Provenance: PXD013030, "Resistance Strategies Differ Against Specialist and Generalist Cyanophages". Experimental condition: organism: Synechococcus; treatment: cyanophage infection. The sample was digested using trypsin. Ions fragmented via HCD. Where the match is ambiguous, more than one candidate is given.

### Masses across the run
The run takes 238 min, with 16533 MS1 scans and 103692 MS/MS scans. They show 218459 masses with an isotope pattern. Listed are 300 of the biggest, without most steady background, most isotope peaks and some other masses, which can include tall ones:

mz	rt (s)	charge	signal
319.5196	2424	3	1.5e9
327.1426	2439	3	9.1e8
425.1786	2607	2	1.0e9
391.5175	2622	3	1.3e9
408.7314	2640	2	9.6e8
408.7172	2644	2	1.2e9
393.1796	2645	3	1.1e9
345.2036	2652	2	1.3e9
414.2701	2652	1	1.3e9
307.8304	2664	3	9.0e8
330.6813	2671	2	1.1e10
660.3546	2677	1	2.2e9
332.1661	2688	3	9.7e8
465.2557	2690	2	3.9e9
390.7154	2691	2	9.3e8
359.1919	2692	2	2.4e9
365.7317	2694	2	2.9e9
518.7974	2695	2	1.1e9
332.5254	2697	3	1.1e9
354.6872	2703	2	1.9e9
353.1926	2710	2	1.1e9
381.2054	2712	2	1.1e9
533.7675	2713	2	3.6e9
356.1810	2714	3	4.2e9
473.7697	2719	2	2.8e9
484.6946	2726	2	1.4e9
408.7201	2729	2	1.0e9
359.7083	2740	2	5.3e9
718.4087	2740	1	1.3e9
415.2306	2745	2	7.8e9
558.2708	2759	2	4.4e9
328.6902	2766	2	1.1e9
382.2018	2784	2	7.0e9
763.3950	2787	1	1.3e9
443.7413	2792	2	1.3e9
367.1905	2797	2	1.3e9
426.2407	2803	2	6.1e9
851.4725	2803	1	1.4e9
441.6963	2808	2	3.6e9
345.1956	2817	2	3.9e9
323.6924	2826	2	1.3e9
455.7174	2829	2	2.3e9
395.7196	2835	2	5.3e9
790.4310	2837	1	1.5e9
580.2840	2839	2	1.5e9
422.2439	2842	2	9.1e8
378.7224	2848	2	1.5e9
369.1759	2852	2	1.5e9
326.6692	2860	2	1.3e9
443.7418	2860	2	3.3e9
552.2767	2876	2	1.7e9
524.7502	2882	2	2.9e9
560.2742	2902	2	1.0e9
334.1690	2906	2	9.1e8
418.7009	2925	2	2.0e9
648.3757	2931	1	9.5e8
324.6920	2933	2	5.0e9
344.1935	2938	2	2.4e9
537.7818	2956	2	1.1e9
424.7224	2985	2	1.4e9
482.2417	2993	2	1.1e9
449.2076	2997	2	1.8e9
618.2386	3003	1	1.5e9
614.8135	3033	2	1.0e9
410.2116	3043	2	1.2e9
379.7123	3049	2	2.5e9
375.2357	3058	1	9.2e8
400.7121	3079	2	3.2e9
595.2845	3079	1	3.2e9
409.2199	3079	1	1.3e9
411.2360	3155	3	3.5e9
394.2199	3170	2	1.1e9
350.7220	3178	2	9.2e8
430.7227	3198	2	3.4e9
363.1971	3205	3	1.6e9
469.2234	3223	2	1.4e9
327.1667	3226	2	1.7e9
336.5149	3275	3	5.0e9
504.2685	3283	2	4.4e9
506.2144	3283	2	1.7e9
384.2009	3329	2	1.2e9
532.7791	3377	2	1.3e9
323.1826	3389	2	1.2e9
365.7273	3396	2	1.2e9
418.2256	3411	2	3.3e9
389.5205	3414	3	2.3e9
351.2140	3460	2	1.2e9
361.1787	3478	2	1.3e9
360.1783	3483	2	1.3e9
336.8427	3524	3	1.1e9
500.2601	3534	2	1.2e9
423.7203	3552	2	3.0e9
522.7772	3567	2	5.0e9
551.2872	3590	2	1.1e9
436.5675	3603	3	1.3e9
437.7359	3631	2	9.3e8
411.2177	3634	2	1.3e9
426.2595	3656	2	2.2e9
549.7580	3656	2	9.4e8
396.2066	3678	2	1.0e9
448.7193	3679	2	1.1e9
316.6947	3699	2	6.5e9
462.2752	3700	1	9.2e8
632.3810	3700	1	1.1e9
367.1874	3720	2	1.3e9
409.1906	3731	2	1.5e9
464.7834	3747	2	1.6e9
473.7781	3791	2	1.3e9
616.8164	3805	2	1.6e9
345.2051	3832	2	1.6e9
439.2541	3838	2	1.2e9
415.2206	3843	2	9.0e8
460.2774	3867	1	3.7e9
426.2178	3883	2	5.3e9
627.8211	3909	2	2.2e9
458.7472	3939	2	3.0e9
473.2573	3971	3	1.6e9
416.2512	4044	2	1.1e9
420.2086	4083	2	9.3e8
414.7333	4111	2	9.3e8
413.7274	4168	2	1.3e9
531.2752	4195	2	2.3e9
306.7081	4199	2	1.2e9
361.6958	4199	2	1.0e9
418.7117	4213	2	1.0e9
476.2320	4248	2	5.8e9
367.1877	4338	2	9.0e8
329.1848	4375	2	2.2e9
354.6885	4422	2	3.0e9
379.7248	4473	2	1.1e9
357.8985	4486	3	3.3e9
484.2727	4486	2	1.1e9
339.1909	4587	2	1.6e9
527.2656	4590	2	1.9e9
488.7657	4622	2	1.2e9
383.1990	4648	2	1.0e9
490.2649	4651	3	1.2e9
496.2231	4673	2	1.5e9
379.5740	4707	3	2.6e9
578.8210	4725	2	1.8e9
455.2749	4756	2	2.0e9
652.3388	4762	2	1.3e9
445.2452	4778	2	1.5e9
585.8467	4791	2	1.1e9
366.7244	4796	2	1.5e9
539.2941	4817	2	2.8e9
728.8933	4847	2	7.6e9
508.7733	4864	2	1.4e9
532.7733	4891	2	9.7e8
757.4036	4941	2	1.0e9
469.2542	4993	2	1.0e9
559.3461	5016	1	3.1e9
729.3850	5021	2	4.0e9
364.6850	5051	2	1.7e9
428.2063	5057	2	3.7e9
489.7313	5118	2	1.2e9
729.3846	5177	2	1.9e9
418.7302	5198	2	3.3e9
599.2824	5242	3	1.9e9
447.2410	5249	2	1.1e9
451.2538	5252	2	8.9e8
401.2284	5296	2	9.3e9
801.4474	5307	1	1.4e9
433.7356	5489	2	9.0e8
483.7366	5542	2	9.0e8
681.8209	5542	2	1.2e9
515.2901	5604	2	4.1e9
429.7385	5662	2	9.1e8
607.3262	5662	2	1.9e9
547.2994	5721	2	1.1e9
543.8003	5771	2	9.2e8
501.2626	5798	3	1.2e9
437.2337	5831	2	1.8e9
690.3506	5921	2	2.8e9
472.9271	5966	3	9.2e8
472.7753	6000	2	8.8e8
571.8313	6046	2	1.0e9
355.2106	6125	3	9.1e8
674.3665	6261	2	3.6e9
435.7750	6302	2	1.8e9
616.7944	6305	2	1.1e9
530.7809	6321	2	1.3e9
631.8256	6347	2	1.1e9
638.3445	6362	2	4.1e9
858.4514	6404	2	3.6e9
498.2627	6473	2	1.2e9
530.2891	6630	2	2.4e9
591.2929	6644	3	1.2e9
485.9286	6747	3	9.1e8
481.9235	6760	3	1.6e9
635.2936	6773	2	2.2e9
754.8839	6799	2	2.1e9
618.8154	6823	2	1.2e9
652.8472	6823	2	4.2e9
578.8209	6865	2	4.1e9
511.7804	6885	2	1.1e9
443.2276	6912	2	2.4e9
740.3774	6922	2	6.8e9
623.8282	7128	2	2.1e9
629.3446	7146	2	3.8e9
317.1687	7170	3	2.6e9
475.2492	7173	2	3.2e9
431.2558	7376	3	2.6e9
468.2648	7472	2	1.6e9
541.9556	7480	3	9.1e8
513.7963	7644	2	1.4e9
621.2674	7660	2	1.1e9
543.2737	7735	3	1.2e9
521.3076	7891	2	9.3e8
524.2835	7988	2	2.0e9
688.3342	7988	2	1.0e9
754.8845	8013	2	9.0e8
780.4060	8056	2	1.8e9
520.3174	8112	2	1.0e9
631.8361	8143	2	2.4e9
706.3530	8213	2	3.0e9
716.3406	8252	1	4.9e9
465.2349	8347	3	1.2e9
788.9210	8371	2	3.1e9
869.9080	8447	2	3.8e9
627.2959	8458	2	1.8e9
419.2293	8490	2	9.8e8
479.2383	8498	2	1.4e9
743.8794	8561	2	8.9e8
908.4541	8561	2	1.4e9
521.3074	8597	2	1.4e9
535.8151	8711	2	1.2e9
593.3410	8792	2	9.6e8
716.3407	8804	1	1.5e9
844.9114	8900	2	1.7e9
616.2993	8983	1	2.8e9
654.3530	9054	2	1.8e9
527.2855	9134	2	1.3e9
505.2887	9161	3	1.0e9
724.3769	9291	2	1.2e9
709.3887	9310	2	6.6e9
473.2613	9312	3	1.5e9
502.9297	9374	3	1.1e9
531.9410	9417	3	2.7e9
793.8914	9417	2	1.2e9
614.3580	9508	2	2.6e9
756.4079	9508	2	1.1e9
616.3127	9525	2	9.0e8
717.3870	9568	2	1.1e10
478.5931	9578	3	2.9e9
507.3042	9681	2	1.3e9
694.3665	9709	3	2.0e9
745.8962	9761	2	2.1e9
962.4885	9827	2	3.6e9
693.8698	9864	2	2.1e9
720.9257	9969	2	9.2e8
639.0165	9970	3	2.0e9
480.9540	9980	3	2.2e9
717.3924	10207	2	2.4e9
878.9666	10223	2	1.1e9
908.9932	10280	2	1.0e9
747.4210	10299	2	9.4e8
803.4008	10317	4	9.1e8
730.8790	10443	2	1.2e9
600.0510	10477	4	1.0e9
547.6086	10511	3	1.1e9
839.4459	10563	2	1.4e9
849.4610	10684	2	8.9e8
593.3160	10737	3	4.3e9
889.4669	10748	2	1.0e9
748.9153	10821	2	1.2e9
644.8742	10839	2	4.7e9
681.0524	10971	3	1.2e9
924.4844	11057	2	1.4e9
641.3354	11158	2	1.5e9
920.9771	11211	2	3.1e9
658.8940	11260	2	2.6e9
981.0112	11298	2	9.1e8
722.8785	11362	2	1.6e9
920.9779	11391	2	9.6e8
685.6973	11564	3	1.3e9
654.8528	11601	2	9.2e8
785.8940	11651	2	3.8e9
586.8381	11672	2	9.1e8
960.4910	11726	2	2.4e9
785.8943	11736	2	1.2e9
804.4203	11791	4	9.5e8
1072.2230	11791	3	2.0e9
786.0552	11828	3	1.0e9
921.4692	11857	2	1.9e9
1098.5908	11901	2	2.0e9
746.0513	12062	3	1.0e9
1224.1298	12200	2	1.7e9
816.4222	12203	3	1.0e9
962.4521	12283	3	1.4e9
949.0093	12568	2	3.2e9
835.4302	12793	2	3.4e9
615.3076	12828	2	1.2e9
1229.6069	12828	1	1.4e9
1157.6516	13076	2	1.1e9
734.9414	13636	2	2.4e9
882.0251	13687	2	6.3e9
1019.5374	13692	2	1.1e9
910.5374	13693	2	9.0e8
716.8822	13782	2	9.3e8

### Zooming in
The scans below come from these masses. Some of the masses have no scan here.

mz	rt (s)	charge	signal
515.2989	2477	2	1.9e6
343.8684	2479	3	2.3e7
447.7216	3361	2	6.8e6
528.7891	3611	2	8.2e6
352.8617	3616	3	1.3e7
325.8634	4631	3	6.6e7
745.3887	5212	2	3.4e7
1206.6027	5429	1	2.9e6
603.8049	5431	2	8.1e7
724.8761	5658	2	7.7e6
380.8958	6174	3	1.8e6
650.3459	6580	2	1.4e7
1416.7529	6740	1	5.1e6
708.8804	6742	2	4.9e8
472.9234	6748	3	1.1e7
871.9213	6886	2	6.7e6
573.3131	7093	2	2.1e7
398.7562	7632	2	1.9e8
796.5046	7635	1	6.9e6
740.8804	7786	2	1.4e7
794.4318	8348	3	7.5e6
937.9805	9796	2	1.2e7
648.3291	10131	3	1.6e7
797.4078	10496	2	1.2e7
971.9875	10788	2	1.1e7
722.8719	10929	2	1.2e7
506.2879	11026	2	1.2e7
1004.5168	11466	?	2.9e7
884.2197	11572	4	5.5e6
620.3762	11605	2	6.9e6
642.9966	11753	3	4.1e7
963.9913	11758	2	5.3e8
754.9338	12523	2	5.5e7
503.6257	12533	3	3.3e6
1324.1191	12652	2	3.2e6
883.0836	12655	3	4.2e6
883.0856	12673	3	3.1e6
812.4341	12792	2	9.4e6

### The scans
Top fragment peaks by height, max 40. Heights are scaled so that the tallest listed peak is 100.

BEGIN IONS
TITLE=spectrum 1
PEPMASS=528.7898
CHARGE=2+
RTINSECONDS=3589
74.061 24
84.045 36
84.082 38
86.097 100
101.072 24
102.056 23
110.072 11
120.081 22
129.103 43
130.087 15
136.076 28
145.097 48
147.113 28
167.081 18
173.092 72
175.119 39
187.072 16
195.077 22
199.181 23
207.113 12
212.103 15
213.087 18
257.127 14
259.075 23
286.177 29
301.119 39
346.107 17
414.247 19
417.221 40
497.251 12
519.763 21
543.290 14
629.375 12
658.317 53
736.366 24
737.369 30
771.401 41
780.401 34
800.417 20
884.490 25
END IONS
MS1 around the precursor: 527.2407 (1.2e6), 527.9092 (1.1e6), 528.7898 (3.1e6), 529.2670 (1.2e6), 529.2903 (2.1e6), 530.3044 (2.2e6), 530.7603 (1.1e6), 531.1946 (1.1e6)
Proposed sequence: TALIDTSHAK
Est. probability: 99%
Matched peaks: y1 147.113, y5 543.290, y6 658.317, y7 771.401, y8 884.490, b2 173.092, b3 286.177, y1-18 129.103, y1-17 130.087, a1 74.061, a2 145.097, immonium K-17 84.082, immonium L/I 86.097, immonium H 110.072

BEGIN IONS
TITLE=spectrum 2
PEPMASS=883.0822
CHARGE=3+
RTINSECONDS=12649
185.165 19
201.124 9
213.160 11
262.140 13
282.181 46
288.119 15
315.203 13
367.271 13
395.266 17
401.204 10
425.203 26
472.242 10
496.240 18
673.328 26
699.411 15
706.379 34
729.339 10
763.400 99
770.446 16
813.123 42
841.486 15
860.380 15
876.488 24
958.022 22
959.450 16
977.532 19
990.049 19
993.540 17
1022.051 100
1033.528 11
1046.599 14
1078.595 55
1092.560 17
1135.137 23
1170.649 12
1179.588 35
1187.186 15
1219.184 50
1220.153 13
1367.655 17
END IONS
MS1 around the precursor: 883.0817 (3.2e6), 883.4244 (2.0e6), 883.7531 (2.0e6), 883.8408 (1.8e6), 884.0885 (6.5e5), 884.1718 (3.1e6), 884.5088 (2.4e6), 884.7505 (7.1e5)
Proposed sequence: ATDLAEQMVGTYGMSDTLGPLAYDK
Est. probability: 99%
Matched peaks: y2 262.140, y3 425.203, y4 496.240, y6 706.379, y7 763.400, y8 876.488, y9 977.532, y10 1092.560, y11 1179.588, y13 1367.655, b3 288.119, b4 401.204, b5 472.242, b7 729.339, b8 860.380, b9 959.450, int PLA 282.181

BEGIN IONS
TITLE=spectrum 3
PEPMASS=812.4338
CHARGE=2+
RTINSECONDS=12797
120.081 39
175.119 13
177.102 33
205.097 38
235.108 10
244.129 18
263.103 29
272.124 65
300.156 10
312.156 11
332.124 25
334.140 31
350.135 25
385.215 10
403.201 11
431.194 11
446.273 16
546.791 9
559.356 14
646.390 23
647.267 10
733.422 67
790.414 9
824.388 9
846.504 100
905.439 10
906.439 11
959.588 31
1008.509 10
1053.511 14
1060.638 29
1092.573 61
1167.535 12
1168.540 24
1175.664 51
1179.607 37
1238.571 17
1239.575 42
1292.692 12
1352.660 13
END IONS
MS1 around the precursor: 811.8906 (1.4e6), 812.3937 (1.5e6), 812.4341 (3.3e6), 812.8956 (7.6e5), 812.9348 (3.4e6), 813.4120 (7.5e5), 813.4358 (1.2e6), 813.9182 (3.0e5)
Proposed sequence: FDSVDTIISSIGITR
Est. probability: 99%
Matched peaks: y1 175.119, y4 446.273, y5 559.356, y6 646.390, y7 733.422, y8 846.504, y9 959.588, y10 1060.638, y11 1175.664, b2 263.103, b3 350.135, b3-18 332.124, b4-18 431.194, b6-18 647.267, a2 235.108, immonium F 120.081
Probably mixed in: DGVIADFDAAEQMLK/2 at m/z 811.89, with b3 272.124, y7 790.414, y8 905.439, y10 1167.535, y11 1238.571

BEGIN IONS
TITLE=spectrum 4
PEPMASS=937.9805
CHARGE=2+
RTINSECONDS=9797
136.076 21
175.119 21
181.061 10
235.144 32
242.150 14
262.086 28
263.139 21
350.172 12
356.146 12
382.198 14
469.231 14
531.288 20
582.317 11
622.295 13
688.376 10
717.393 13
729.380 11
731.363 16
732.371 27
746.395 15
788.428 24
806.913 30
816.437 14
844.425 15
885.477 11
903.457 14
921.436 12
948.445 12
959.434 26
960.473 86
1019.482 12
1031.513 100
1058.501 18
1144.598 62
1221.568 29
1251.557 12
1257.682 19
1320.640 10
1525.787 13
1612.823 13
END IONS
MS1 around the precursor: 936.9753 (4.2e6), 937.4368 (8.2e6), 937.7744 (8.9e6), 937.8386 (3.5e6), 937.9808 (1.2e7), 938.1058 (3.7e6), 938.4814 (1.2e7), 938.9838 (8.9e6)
Proposed sequence: LAGLAEVYVN[Deamidated]DAFGAAHR
Est. probability: 85%
Matched peaks: y1 175.119, y7 729.380, y9 959.434, y10 1058.501, y11 1221.568, y12 1320.640, b3 242.150, immonium Y 136.076

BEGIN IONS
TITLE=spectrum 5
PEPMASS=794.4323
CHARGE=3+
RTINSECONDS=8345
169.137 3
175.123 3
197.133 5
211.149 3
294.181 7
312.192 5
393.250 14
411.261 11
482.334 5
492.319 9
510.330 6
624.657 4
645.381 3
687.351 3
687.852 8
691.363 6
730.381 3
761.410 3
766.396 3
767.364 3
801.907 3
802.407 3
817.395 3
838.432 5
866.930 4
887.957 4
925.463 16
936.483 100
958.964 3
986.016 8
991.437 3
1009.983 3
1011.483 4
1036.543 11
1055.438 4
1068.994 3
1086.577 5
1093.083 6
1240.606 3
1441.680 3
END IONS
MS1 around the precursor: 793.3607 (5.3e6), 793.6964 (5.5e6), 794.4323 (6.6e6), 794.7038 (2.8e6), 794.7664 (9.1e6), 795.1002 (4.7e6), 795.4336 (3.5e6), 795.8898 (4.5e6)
Proposed sequence: VPLTVPGSTSASPSIQVDSNLRR
Est. probability: 90%
Matched peaks: y5 645.381, y17^2+ 887.957, y18^2+ 936.483, y19^2+ 986.016, y20^2+ 1036.543, y20^3+ 691.363, y21^2+ 1093.083, y22^3+ 761.410, b4 411.261, b5 510.330, b4-18 393.250, b5-18 492.319, a5 482.334, int PLT-18 294.181, int PLT 312.192

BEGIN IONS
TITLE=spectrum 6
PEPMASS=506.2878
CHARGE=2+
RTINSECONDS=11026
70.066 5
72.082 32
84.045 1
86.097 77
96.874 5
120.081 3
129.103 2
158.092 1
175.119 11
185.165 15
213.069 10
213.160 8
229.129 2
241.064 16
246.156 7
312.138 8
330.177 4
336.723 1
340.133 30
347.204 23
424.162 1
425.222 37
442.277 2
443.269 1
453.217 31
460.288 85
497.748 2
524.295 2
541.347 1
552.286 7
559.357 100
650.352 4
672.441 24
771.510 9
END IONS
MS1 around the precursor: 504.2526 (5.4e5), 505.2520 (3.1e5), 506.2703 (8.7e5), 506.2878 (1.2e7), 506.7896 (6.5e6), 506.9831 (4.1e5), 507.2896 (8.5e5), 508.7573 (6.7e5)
Proposed sequence: C[Pyro-carbamidomethyl]PVIVLTAR
Est. probability: 75%
Matched peaks: y1 175.119, y2 246.156, y3 347.204, y4 460.288, y5 559.357, y6 672.441, y6^2+ 336.723, y7 771.510, b2 241.064, b3 340.133, b4 453.217, b5 552.286, y1-17 158.092, y2-17 229.129, y3-17 330.177, y4-18 442.277, y5-18 541.347, a2 213.069, a3 312.138, a4 425.222, int VI-28 185.165, int VI 213.160, immonium P 70.066, immonium V 72.082, immonium L/I 86.097

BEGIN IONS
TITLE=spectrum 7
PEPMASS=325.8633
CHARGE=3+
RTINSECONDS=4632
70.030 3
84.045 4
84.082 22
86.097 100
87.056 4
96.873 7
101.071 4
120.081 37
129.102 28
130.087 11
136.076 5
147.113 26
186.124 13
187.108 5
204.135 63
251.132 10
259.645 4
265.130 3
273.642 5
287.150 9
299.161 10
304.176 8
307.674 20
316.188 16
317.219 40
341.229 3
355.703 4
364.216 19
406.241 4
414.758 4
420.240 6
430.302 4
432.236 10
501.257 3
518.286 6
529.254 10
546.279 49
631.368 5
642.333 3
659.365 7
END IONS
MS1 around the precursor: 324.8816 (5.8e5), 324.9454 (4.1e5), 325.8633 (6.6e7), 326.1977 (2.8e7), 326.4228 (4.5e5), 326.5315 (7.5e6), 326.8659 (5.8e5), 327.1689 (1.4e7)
Proposed sequence: FRQNLLGK
Est. probability: 99%
Matched peaks: y1 147.113, y2 204.135, y3 317.219, y4 430.302, y7^2+ 414.758, b2 304.176, b3 432.236, b4 546.279, b4^2+ 273.642, b5 659.365, y1-18 129.102, y1-17 130.087, y2-18 186.124, y2-17 187.108, y7-17^2+ 406.241, b2-17 287.150, b4-17 529.254, b4-17^2+ 265.130, b5-17 642.333, a4 518.286, a5 631.368, immonium Q-17 84.045, immonium K-17 84.082, immonium L/I 86.097, immonium N 87.056, immonium Q 101.071, immonium F 120.081

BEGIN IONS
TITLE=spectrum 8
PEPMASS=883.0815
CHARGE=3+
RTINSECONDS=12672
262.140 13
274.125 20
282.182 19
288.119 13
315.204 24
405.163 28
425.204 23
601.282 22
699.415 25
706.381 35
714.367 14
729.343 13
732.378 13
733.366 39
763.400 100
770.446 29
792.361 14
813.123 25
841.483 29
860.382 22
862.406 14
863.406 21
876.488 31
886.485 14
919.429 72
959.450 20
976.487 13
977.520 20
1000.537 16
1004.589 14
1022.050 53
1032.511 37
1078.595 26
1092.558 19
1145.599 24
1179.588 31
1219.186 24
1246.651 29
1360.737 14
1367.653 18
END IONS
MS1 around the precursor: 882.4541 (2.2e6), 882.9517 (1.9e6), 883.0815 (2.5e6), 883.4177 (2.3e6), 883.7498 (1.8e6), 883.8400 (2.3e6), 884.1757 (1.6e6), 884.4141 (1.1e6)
Same precursor as scan 2 and at about the same time. Shared peaks include that scan's y2, y3, y6, y7, y8, y10, y11 and y13.
Proposed sequence: ATDLAEQMVGTYGMSDTLGPLAYDK
Est. probability: 99%
Matched peaks: y2 262.140, y3 425.204, y6 706.381, y7 763.400, y8 876.488, y10 1092.558, y11 1179.588, y13 1367.653, b3 288.119, b6 601.282, b7 729.343, b8 860.382, b9 959.450, int PLA 282.182
Probably mixed in: C[Carbamidomethyl]LMLTLLGEPEQGFR/2 at m/z 882.45, with b2 274.125, b3 405.163, b6 732.378, y6 733.366, y7 862.406, y8 919.429, y9 1032.511, y10 1145.599, y11 1246.651

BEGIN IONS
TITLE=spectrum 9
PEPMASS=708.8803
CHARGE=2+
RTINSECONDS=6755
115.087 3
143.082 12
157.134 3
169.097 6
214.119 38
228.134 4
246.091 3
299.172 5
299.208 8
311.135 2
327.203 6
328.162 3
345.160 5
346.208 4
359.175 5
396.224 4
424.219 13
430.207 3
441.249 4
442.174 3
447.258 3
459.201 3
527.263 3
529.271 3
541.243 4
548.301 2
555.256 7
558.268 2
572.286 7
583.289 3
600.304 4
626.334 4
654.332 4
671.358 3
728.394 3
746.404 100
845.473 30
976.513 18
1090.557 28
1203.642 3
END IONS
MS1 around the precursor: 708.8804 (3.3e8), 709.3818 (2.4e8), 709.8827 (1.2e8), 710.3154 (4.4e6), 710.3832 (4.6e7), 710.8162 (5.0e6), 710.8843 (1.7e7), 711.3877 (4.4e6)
Proposed sequence: AAALNMVPTTTGAAK
Est. probability: 99%
Matched peaks: y4 346.208, y5 447.258, y6 548.301, y8 746.404, y9 845.473, y10 976.513, y11 1090.557, y12 1203.642, b2 143.082, b3 214.119, b4 327.203, b5 441.249, b6 572.286, b7 671.358, y8-18 728.394, b5-17 424.219, b6-17 555.256, b7-17 654.332, a2 115.087, a4 299.208, int LN 228.134, int NM 246.091, int ALN 299.172, int NMV 345.160, int LNM 359.175

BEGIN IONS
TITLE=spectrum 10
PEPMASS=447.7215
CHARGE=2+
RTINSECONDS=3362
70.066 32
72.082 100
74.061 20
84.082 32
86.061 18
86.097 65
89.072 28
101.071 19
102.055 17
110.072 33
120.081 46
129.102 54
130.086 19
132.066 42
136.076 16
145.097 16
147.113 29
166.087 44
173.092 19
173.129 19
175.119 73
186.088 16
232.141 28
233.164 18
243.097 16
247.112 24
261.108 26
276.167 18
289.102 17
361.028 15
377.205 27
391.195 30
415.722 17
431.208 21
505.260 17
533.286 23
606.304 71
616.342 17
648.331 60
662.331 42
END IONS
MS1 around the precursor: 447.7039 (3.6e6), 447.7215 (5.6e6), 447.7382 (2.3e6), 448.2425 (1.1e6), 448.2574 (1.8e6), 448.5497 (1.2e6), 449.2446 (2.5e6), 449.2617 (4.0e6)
Proposed sequence: VM[Oxidation]SLTDGR
Est. probability: 90%
Matched peaks: y1 175.119, y2 232.141, y6 648.331, b2 247.112, precursor-64^2+ 415.722, immonium V 72.082, immonium T 74.061, immonium L/I 86.097

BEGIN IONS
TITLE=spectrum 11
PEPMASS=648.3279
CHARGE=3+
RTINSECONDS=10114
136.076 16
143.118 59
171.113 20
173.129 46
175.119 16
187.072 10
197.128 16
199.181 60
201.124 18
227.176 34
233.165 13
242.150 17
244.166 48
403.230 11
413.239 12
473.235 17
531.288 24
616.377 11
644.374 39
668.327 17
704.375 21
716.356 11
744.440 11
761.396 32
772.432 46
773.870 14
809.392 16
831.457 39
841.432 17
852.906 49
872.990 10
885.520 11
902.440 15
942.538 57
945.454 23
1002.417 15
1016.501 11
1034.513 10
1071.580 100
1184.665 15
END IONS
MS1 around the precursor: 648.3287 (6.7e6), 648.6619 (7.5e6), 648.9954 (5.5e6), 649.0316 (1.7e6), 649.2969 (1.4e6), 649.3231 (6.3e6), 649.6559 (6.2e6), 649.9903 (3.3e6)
Proposed sequence: GIGEDPVLQAW[Oxidation]GPFNQAK
Est. probability: 40%
Matched peaks: y6 704.375, y7 761.396, y9 1034.513, b2 171.113, b7 668.327, y2-17 201.124, a2 143.118

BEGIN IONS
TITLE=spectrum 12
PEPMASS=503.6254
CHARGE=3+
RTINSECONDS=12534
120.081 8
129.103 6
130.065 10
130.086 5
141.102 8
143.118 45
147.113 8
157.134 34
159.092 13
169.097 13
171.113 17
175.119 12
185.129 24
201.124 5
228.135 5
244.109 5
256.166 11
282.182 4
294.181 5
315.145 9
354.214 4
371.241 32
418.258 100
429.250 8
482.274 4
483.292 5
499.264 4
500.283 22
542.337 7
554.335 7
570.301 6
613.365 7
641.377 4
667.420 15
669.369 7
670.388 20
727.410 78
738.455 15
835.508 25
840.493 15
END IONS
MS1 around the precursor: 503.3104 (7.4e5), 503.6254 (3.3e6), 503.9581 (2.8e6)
Proposed sequence: ALAVAGWLGGLEPVR
Est. probability: 99%
Matched peaks: y1 175.119, y3 371.241, y4 500.283, y5 613.365, y6 670.388, y7 727.410, y8 840.493, b2 185.129, b3 256.166, b6 483.292, b7 669.369, y3-17 354.214, y4-18 482.274, a2 157.134, a7 641.377, int AV-28 143.118, int AV 171.113, int VAG 228.135, int GW 244.109, int AGW 315.145, immonium W 159.092

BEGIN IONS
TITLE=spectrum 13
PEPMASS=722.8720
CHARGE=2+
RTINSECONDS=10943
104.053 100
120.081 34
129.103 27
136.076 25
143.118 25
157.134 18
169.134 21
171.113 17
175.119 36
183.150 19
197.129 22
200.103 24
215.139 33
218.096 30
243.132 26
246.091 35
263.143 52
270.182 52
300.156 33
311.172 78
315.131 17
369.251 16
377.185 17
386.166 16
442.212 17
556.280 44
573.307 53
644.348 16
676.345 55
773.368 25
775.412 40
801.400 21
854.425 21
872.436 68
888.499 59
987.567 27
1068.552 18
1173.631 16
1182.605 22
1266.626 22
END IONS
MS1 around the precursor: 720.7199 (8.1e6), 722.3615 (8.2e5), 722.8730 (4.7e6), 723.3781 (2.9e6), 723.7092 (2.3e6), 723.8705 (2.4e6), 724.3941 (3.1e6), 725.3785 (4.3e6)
Proposed sequence: VGIVSSEEAPVNMI
Est. probability: 90%
Matched peaks: y2 263.143, y3 377.185, y5 573.307, y6 644.348, b3 270.182, b4 369.251, b8 801.400, b9 872.436, b11 1068.552, b12 1182.605, y5-17 556.280, b9-18 854.425, a2 129.103, int GI-28 143.118, int PV-28 169.134, int GI 171.113, int PV 197.129, int NM-28 218.096, int NM 246.091, int PVN 311.172, int PVNM 442.212, immonium M 104.053

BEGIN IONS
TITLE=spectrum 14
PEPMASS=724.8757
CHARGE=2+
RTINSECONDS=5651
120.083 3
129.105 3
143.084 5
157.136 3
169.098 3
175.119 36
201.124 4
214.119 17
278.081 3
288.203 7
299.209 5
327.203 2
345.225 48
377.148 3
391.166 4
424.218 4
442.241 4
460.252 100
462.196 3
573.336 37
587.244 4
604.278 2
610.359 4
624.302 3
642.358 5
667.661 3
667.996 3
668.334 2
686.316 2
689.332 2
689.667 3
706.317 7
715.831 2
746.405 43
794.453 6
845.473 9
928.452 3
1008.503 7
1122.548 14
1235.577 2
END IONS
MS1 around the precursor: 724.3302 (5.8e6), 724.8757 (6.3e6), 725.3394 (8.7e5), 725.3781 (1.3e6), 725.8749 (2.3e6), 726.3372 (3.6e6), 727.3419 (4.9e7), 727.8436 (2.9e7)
Proposed sequence: AAALNM[Dioxidation]VPTTTGAAK
Est. probability: 40%
Matched peaks: y8 746.405, y9 845.473, y10 1008.503, y11 1122.548, b2 143.084, b3 214.119, b4 327.203, b6 604.278, y2-17 201.124, b5-17 424.218, b7-17 686.316, a4 299.209, int NM[Dioxidation]V 377.148, int LNM[Dioxidation] 391.166

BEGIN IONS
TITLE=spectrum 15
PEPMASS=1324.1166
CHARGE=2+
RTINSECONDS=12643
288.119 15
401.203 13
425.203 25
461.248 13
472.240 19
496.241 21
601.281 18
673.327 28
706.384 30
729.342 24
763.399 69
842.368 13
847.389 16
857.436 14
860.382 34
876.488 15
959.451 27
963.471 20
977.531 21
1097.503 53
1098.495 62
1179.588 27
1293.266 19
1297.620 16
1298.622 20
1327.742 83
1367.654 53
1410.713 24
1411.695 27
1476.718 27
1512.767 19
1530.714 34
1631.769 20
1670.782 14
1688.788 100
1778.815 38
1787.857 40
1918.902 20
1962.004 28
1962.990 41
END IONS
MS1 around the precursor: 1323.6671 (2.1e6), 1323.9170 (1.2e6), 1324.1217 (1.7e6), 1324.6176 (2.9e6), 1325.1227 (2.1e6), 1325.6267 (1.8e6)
Same neutral mass as scan 8, at another charge and at about the same time. Shared peaks include scan 8's b8, b9, y3, y6, y7, y8, y11 and y13.
Proposed sequence: ATDLAEQMVGTYGMSDTLGPLAYDK
Est. probability: 99%
Matched peaks: y3 425.203, y4 496.241, y6 706.384, y7 763.399, y8 876.488, y9 977.531, y11 1179.588, y13 1367.654, y14 1530.714, y15 1631.769, y16 1688.788, y17 1787.857, y18 1918.902, b3 288.119, b4 401.203, b5 472.240, b6 601.281, b7 729.342, b8 860.382, b9 959.451, y16-18 1670.782, b8-18 842.368

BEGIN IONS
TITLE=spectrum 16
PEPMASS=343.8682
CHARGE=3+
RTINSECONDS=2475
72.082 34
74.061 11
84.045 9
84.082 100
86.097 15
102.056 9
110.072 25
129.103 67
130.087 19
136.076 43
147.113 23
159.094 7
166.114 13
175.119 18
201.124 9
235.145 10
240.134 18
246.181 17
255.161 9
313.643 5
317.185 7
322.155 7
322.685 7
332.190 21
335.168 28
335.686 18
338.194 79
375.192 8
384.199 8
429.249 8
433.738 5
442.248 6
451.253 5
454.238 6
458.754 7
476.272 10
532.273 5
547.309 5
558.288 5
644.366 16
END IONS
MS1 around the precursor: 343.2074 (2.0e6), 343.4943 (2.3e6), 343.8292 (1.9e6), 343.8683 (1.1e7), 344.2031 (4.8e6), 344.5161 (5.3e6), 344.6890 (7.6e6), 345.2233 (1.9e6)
Proposed sequence: KEKPATEVK
Est. probability: 90%
Matched peaks: y1 147.113, y1^2+ 74.061, y2 246.181, y4 476.272, y5 547.309, y6 644.366, y6^2+ 322.685, y8^2+ 451.253, b8^2+ 442.248, y1-18 129.103, y1-17 130.087, b2-18 240.134, b7-17^2+ 384.199, b8-17^2+ 433.738, precursor-17^3+ 338.194, immonium V 72.082, immonium E-18 84.045, immonium K-17 84.082, immonium E 102.056

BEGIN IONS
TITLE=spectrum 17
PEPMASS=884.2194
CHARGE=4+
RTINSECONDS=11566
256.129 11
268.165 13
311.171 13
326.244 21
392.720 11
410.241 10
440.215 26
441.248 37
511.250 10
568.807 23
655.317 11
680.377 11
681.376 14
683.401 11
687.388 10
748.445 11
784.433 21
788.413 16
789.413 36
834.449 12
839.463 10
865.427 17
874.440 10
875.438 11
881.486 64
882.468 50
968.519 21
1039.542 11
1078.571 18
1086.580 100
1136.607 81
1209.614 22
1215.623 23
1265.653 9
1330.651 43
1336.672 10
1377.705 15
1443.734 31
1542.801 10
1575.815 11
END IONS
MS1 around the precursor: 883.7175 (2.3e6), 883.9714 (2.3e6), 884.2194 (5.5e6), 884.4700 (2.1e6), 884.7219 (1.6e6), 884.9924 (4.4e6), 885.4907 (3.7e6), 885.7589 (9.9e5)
Proposed sequence: NLPGQAVMAPVMPAPVAAAVAPAAAEPASPPPAATATR isolated at M+2
Est. probability: 90%
Matched peaks: y8 784.433, y8^2+ 392.720, y9 881.486, y9^2+ 441.248, y10 968.519, y12 1136.607, y12^2+ 568.807, y13 1265.653, y17 1575.815, y17^2+ 788.413, b7 680.377, b11 1078.571, b12 1209.614, b14 1377.705, b9-17 865.427, int PAS 256.129, int LPG 268.165, int APAA 311.171, int PVAAA 410.241, int PAAAE 440.215, b7 isotope 681.376

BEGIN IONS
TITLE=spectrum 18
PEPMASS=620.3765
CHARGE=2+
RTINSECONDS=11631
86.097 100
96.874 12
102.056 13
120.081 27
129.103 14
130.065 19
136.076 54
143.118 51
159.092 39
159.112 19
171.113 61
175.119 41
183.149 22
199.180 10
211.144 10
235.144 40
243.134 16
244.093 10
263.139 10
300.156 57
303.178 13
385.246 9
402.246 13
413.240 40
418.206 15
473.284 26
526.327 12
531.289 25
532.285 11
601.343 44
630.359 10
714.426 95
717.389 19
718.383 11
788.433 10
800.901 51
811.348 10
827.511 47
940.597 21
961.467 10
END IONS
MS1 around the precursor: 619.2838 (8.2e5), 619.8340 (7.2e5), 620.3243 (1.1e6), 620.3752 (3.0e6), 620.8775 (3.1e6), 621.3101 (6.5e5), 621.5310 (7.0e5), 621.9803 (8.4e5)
Proposed sequence: GLELILQAVQR
Est. probability: 99%
Matched peaks: y1 175.119, y2 303.178, y3 402.246, y4 473.284, y5 601.343, y6 714.426, y7 827.511, y8 940.597, b2 171.113, b3 300.156, b4 413.240, b5 526.327, a2 143.118, a4 385.246, int LE 243.134, immonium L/I 86.097, immonium E 102.056

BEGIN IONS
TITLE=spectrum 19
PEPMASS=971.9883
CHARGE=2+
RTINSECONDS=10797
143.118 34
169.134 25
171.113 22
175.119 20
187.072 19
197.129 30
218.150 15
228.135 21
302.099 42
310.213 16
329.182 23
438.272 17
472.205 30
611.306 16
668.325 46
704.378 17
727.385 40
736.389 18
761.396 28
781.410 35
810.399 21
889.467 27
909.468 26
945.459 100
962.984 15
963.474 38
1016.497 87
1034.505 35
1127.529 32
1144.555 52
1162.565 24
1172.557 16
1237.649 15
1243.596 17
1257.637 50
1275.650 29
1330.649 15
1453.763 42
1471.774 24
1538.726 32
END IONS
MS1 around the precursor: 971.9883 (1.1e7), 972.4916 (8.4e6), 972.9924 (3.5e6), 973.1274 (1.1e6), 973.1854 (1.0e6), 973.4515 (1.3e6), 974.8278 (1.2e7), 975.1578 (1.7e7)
Proposed sequence: GIGEDPVLQAW[Oxidation]GPFNQAK
Est. probability: 75%
Matched peaks: y2 218.150, y6 704.378, y7 761.396, y8 963.474, y9 1034.505, y10 1162.565, y11 1275.650, y13 1471.774, y13^2+ 736.389, b2 171.113, b3 228.135, b5 472.205, b7 668.325, b8 781.410, b9 909.468, y3-17 329.182, a2 143.118, precursor-18^2+ 962.984, int GED 302.099, int PVL 310.213, int PVLQ 438.272

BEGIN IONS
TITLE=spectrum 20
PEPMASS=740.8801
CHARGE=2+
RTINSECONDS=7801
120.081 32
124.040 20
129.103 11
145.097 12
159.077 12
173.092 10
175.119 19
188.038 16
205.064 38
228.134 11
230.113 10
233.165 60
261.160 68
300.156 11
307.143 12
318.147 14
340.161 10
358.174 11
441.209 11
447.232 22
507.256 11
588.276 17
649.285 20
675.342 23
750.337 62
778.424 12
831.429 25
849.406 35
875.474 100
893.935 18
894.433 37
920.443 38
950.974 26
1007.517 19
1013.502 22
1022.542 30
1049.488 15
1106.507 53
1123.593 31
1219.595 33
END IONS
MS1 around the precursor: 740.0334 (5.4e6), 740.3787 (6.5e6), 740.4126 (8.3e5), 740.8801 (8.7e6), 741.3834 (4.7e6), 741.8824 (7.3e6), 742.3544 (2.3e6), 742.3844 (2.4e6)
Proposed sequence: TGAGATFPAQIYQR
Est. probability: 99%
Matched peaks: y1 175.119, y6 778.424, y7 875.474, y8 1022.542, y9 1123.593, b2 159.077, b3 230.113, b5 358.174, b5-18 340.161, b6-18 441.209, b7-18 588.276, immonium F 120.081

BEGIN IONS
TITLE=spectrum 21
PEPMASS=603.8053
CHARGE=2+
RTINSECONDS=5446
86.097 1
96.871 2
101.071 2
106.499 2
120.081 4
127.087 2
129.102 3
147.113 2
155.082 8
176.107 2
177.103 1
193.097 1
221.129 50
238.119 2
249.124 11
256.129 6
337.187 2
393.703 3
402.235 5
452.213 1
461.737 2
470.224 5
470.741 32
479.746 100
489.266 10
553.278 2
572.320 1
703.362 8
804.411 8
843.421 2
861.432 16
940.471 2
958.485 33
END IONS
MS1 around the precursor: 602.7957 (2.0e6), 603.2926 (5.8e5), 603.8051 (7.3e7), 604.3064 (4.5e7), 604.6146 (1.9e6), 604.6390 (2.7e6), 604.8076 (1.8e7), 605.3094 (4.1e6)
Proposed sequence: TFPGTVDSPGTK
Est. probability: 99%
Matched peaks: y1 147.113, y4 402.235, y5 489.266, y7 703.362, y8 804.411, y9 861.432, y10 958.485, y10^2+ 479.746, y11^2+ 553.278, b2 249.124, y1-18 129.102, y8-18^2+ 393.703, y9-18 843.421, y10-18 940.471, y10-18^2+ 470.741, a2 221.129, int PG-28 127.087, int PG 155.082, int PGT-18 238.119, int PGT 256.129, int PGTVD 470.224, immonium F 120.081

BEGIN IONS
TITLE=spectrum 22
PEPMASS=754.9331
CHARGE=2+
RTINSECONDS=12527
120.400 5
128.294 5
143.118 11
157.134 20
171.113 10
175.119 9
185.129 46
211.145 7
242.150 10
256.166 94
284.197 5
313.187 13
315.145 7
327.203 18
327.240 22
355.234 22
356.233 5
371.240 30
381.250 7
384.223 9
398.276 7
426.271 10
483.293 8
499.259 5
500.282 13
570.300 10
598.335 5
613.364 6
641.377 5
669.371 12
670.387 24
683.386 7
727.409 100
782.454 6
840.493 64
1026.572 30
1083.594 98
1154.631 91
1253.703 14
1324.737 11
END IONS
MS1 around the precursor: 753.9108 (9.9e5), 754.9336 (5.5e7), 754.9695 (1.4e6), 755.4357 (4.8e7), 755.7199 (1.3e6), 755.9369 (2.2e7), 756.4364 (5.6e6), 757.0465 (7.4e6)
The same neutral mass as scan 12, in a different charge state and at about the same time. Shared peaks include that scan's b7, y1, y3, y4, y5, y6, y7 and y8.
Proposed sequence: ALAVAGWLGGLEPVR
Est. probability: 99%
Matched peaks: y1 175.119, y3 371.240, y4 500.282, y5 613.364, y6 670.387, y7 727.409, y8 840.493, y9 1026.572, y10 1083.594, y11 1154.631, y12 1253.703, y13 1324.737, b2 185.129, b3 256.166, b4 355.234, b5 426.271, b6 483.293, b7 669.371, b8 782.454, a2 157.134, a4 327.240, a5 398.276, a7 641.377, int AV-28 143.118, int AV 171.113, int AVA 242.150, int LAV 284.197, int AGW 315.145

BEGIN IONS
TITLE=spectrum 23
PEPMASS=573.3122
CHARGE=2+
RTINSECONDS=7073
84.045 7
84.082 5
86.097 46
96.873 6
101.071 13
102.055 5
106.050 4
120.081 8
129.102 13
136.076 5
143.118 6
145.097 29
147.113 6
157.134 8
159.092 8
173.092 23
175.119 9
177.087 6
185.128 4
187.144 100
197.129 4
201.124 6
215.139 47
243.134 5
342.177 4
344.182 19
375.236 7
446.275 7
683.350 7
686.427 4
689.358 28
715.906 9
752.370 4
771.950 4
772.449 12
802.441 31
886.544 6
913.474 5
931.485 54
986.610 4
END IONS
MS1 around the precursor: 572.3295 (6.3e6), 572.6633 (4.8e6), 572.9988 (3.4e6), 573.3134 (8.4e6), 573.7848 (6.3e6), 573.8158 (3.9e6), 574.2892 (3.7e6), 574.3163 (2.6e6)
Proposed sequence: TLEIDQASLR
Est. probability: 99%
Matched peaks: y1 175.119, y3 375.236, y4 446.275, y6 689.358, y7 802.441, y8 931.485, b2 215.139, b3 344.182, y8-18 913.474, b2-18 197.129, a2 187.144, int SL 201.124, int LE 243.134, immonium E-18 84.045, immonium L/I 86.097, immonium Q 101.071, immonium E 102.055

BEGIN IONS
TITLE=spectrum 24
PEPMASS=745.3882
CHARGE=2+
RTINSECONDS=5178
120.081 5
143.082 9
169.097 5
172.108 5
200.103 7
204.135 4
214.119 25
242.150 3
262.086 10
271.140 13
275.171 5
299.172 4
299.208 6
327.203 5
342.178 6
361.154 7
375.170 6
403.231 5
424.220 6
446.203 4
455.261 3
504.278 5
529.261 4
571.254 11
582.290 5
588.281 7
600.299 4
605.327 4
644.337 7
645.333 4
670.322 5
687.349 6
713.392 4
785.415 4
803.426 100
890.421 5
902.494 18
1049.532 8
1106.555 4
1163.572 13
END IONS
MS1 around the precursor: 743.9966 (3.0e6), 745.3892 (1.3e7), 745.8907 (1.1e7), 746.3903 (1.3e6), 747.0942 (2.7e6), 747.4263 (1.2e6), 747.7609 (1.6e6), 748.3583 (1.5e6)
Proposed sequence: unknown

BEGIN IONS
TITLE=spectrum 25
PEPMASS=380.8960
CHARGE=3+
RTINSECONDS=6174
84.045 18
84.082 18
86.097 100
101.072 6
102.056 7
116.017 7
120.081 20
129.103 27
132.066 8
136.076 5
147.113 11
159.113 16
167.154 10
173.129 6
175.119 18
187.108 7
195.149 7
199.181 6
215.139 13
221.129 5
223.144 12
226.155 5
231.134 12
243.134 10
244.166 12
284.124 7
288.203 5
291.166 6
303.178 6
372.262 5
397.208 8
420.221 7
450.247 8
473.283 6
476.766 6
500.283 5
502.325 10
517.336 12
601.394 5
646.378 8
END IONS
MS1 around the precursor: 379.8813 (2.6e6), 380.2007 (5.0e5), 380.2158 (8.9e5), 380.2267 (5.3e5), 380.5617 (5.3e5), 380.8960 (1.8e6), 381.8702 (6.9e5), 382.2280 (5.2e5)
Proposed sequence: TTAKTHQLIK
Est. probability: 25%
Matched peaks: y1 147.113, y1-18 129.103, immonium Q-17 84.045, immonium K-17 84.082, immonium L/I 86.097, immonium Q 101.072

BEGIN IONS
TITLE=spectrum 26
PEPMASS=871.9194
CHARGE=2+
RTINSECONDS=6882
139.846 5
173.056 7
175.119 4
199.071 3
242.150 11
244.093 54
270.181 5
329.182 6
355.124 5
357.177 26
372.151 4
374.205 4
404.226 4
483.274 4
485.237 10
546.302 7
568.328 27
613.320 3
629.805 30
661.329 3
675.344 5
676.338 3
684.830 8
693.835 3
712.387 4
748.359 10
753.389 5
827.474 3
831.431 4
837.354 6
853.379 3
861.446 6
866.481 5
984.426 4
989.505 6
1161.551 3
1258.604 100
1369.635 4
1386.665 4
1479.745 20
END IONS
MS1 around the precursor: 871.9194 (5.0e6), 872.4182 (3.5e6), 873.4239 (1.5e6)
Proposed sequence: DGALQPGDQLSDAAGTAR
Est. probability: 99%
Matched peaks: y1 175.119, y4 404.226, y6 546.302, y7 661.329, y8 748.359, y9 861.446, y10 989.505, y12 1161.551, y13 1258.604, y13^2+ 629.805, y14 1386.665, y14^2+ 693.835, b2 173.056, b3 244.093, b4 357.177, b5 485.237, y14-17 1369.635, y14-18^2+ 684.830, a4 329.182, int LQ 242.150

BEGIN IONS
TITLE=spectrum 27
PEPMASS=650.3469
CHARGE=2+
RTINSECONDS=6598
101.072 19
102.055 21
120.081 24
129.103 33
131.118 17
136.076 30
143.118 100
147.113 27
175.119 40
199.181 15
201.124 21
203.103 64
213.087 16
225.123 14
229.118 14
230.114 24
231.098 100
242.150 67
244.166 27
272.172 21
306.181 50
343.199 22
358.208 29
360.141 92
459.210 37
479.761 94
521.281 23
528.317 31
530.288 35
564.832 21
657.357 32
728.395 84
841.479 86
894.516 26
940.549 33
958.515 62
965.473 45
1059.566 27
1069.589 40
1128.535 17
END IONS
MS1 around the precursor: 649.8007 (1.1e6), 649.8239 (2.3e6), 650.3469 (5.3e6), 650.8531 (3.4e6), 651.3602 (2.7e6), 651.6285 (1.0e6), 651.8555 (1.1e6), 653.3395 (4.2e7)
Proposed sequence: TEEVLAEGINPK
Est. probability: 99%
Matched peaks: y1 147.113, y2 244.166, y3 358.208, y5 528.317, y6 657.357, y7 728.395, y8 841.479, y9 940.549, y10 1069.589, b2 231.098, b3 360.141, b4 459.210, y1-18 129.103, b2-18 213.087, a2 203.103, int EV-28 201.124, int EV 229.118, immonium E 102.055

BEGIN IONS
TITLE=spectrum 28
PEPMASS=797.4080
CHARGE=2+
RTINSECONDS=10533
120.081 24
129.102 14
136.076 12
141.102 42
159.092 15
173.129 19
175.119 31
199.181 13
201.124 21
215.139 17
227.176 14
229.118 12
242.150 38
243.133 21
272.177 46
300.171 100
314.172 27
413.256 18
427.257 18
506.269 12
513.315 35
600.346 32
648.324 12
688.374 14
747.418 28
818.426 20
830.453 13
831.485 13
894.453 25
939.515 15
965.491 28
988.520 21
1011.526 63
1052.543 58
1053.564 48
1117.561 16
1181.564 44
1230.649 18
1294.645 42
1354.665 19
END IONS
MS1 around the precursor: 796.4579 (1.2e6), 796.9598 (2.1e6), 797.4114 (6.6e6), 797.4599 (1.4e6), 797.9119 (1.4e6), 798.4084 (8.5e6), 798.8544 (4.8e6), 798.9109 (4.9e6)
Proposed sequence: IWLESAM[Oxidation]FSPAAVR
Est. probability: 99%
Matched peaks: y1 175.119, y5 513.315, y6 600.346, y7 747.418, y8 894.453, y9 965.491, y11 1181.564, y12 1294.645, b2 300.171, b3 413.256, y8-64 830.453, y10-64 988.520, y11-64 1117.561, y12-64 1230.649, a2 272.177, int LE-28 215.139, int AAV 242.150, int LE 243.133, immonium F 120.081, immonium W 159.092

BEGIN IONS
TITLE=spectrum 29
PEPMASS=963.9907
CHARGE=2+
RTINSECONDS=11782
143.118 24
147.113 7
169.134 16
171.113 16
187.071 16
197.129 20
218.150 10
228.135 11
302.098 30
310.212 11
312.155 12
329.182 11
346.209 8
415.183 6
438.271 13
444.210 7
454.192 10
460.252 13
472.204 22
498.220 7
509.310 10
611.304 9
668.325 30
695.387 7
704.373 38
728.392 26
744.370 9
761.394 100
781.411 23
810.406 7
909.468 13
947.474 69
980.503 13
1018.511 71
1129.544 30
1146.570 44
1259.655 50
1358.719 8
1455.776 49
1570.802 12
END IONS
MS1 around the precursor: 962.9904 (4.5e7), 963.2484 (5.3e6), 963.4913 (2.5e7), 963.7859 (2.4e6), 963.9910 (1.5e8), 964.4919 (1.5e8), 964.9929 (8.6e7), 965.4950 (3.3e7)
Proposed sequence: GIGEDPVLQAWGPFNQAK
Est. probability: 99%
Matched peaks: y1 147.113, y2 218.150, y3 346.209, y4 460.252, y6 704.373, y7 761.394, y8 947.474, y9 1018.511, y10 1146.570, y11 1259.655, y12 1358.719, y13 1455.776, y13^2+ 728.392, y14 1570.802, b2 171.113, b3 228.135, b5 472.204, b7 668.325, b8 781.411, b9 909.468, b10 980.503, y3-17 329.182, y7-17 744.370, y10-17 1129.544, b5-18 454.192, a2 143.118, a5 444.210, int PV-28 169.134, int GE 187.071, int PV 197.129, int GED 302.098, int PVL 310.212, int DPV 312.155, int IGED 415.183, int PVLQ 438.271, int PVLQA 509.310, int PVLQAW 695.387

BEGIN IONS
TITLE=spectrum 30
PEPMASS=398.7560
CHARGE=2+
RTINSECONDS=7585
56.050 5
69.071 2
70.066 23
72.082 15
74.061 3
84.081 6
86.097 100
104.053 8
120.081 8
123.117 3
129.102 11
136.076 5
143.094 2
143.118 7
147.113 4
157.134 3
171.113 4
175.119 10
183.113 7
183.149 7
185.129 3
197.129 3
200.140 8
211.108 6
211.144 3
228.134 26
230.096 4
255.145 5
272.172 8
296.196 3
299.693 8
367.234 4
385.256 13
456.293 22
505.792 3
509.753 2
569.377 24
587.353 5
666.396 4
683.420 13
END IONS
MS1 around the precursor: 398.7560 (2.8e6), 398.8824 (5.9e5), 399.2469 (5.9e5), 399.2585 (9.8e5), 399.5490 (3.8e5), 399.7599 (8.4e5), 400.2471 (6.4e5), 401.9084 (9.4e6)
Proposed sequence: INLALPR
Est. probability: 99%
Matched peaks: y1 175.119, y2 272.172, y3 385.256, y4 456.293, y5 569.377, y6 683.420, b2 228.134, y2-17 255.145, y6-17 666.396, b2-17 211.108, a2 200.140, int LA-28 157.134, int LP-28 183.149, int LA 185.129, int LP 211.144, immonium P 70.066, immonium L/I 86.097

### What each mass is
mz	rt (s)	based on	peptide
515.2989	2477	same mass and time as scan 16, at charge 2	KEKPATEVK
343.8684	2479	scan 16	KEKPATEVK
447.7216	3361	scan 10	VM[Oxidation]SLTDGR
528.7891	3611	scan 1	TALIDTSHAK
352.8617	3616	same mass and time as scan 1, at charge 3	TALIDTSHAK
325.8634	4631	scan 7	FRQNLLGK
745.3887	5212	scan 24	unknown
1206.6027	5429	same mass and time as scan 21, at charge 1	TFPGTVDSPGTK
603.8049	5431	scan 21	TFPGTVDSPGTK
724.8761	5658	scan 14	AAALNM[Dioxidation]VPTTTGAAK (only a guess)
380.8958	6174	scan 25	TTAKTHQLIK (only a guess)
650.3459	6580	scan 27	TEEVLAEGINPK
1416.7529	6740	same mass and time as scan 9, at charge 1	AAALNMVPTTTGAAK
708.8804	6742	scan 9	AAALNMVPTTTGAAK
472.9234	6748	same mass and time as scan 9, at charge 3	AAALNMVPTTTGAAK
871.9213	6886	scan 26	DGALQPGDQLSDAAGTAR
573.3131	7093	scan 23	TLEIDQASLR
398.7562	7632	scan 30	INLALPR
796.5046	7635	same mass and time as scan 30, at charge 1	INLALPR
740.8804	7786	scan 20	TGAGATFPAQIYQR
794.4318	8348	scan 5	VPLTVPGSTSASPSIQVDSNLRR
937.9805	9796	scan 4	LAGLAEVYVN[Deamidated]DAFGAAHR
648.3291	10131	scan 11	GIGEDPVLQAW[Oxidation]GPFNQAK (only a guess)
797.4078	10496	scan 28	IWLESAM[Oxidation]FSPAAVR
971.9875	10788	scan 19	GIGEDPVLQAW[Oxidation]GPFNQAK (uncertain)
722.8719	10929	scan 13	VGIVSSEEAPVNMI
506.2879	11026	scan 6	C[Pyro-carbamidomethyl]PVIVLTAR (uncertain)
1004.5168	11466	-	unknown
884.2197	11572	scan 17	NLPGQAVMAPVMPAPVAAAVAPAAAEPASPPPAATATR isolated at M+2
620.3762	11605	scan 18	GLELILQAVQR
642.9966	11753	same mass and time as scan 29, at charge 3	GIGEDPVLQAWGPFNQAK
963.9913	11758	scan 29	GIGEDPVLQAWGPFNQAK
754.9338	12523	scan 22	ALAVAGWLGGLEPVR
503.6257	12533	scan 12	ALAVAGWLGGLEPVR
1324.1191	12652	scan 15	ATDLAEQMVGTYGMSDTLGPLAYDK
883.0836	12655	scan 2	ATDLAEQMVGTYGMSDTLGPLAYDK
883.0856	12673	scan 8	ATDLAEQMVGTYGMSDTLGPLAYDK
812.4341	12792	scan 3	FDSVDTIISSIGITR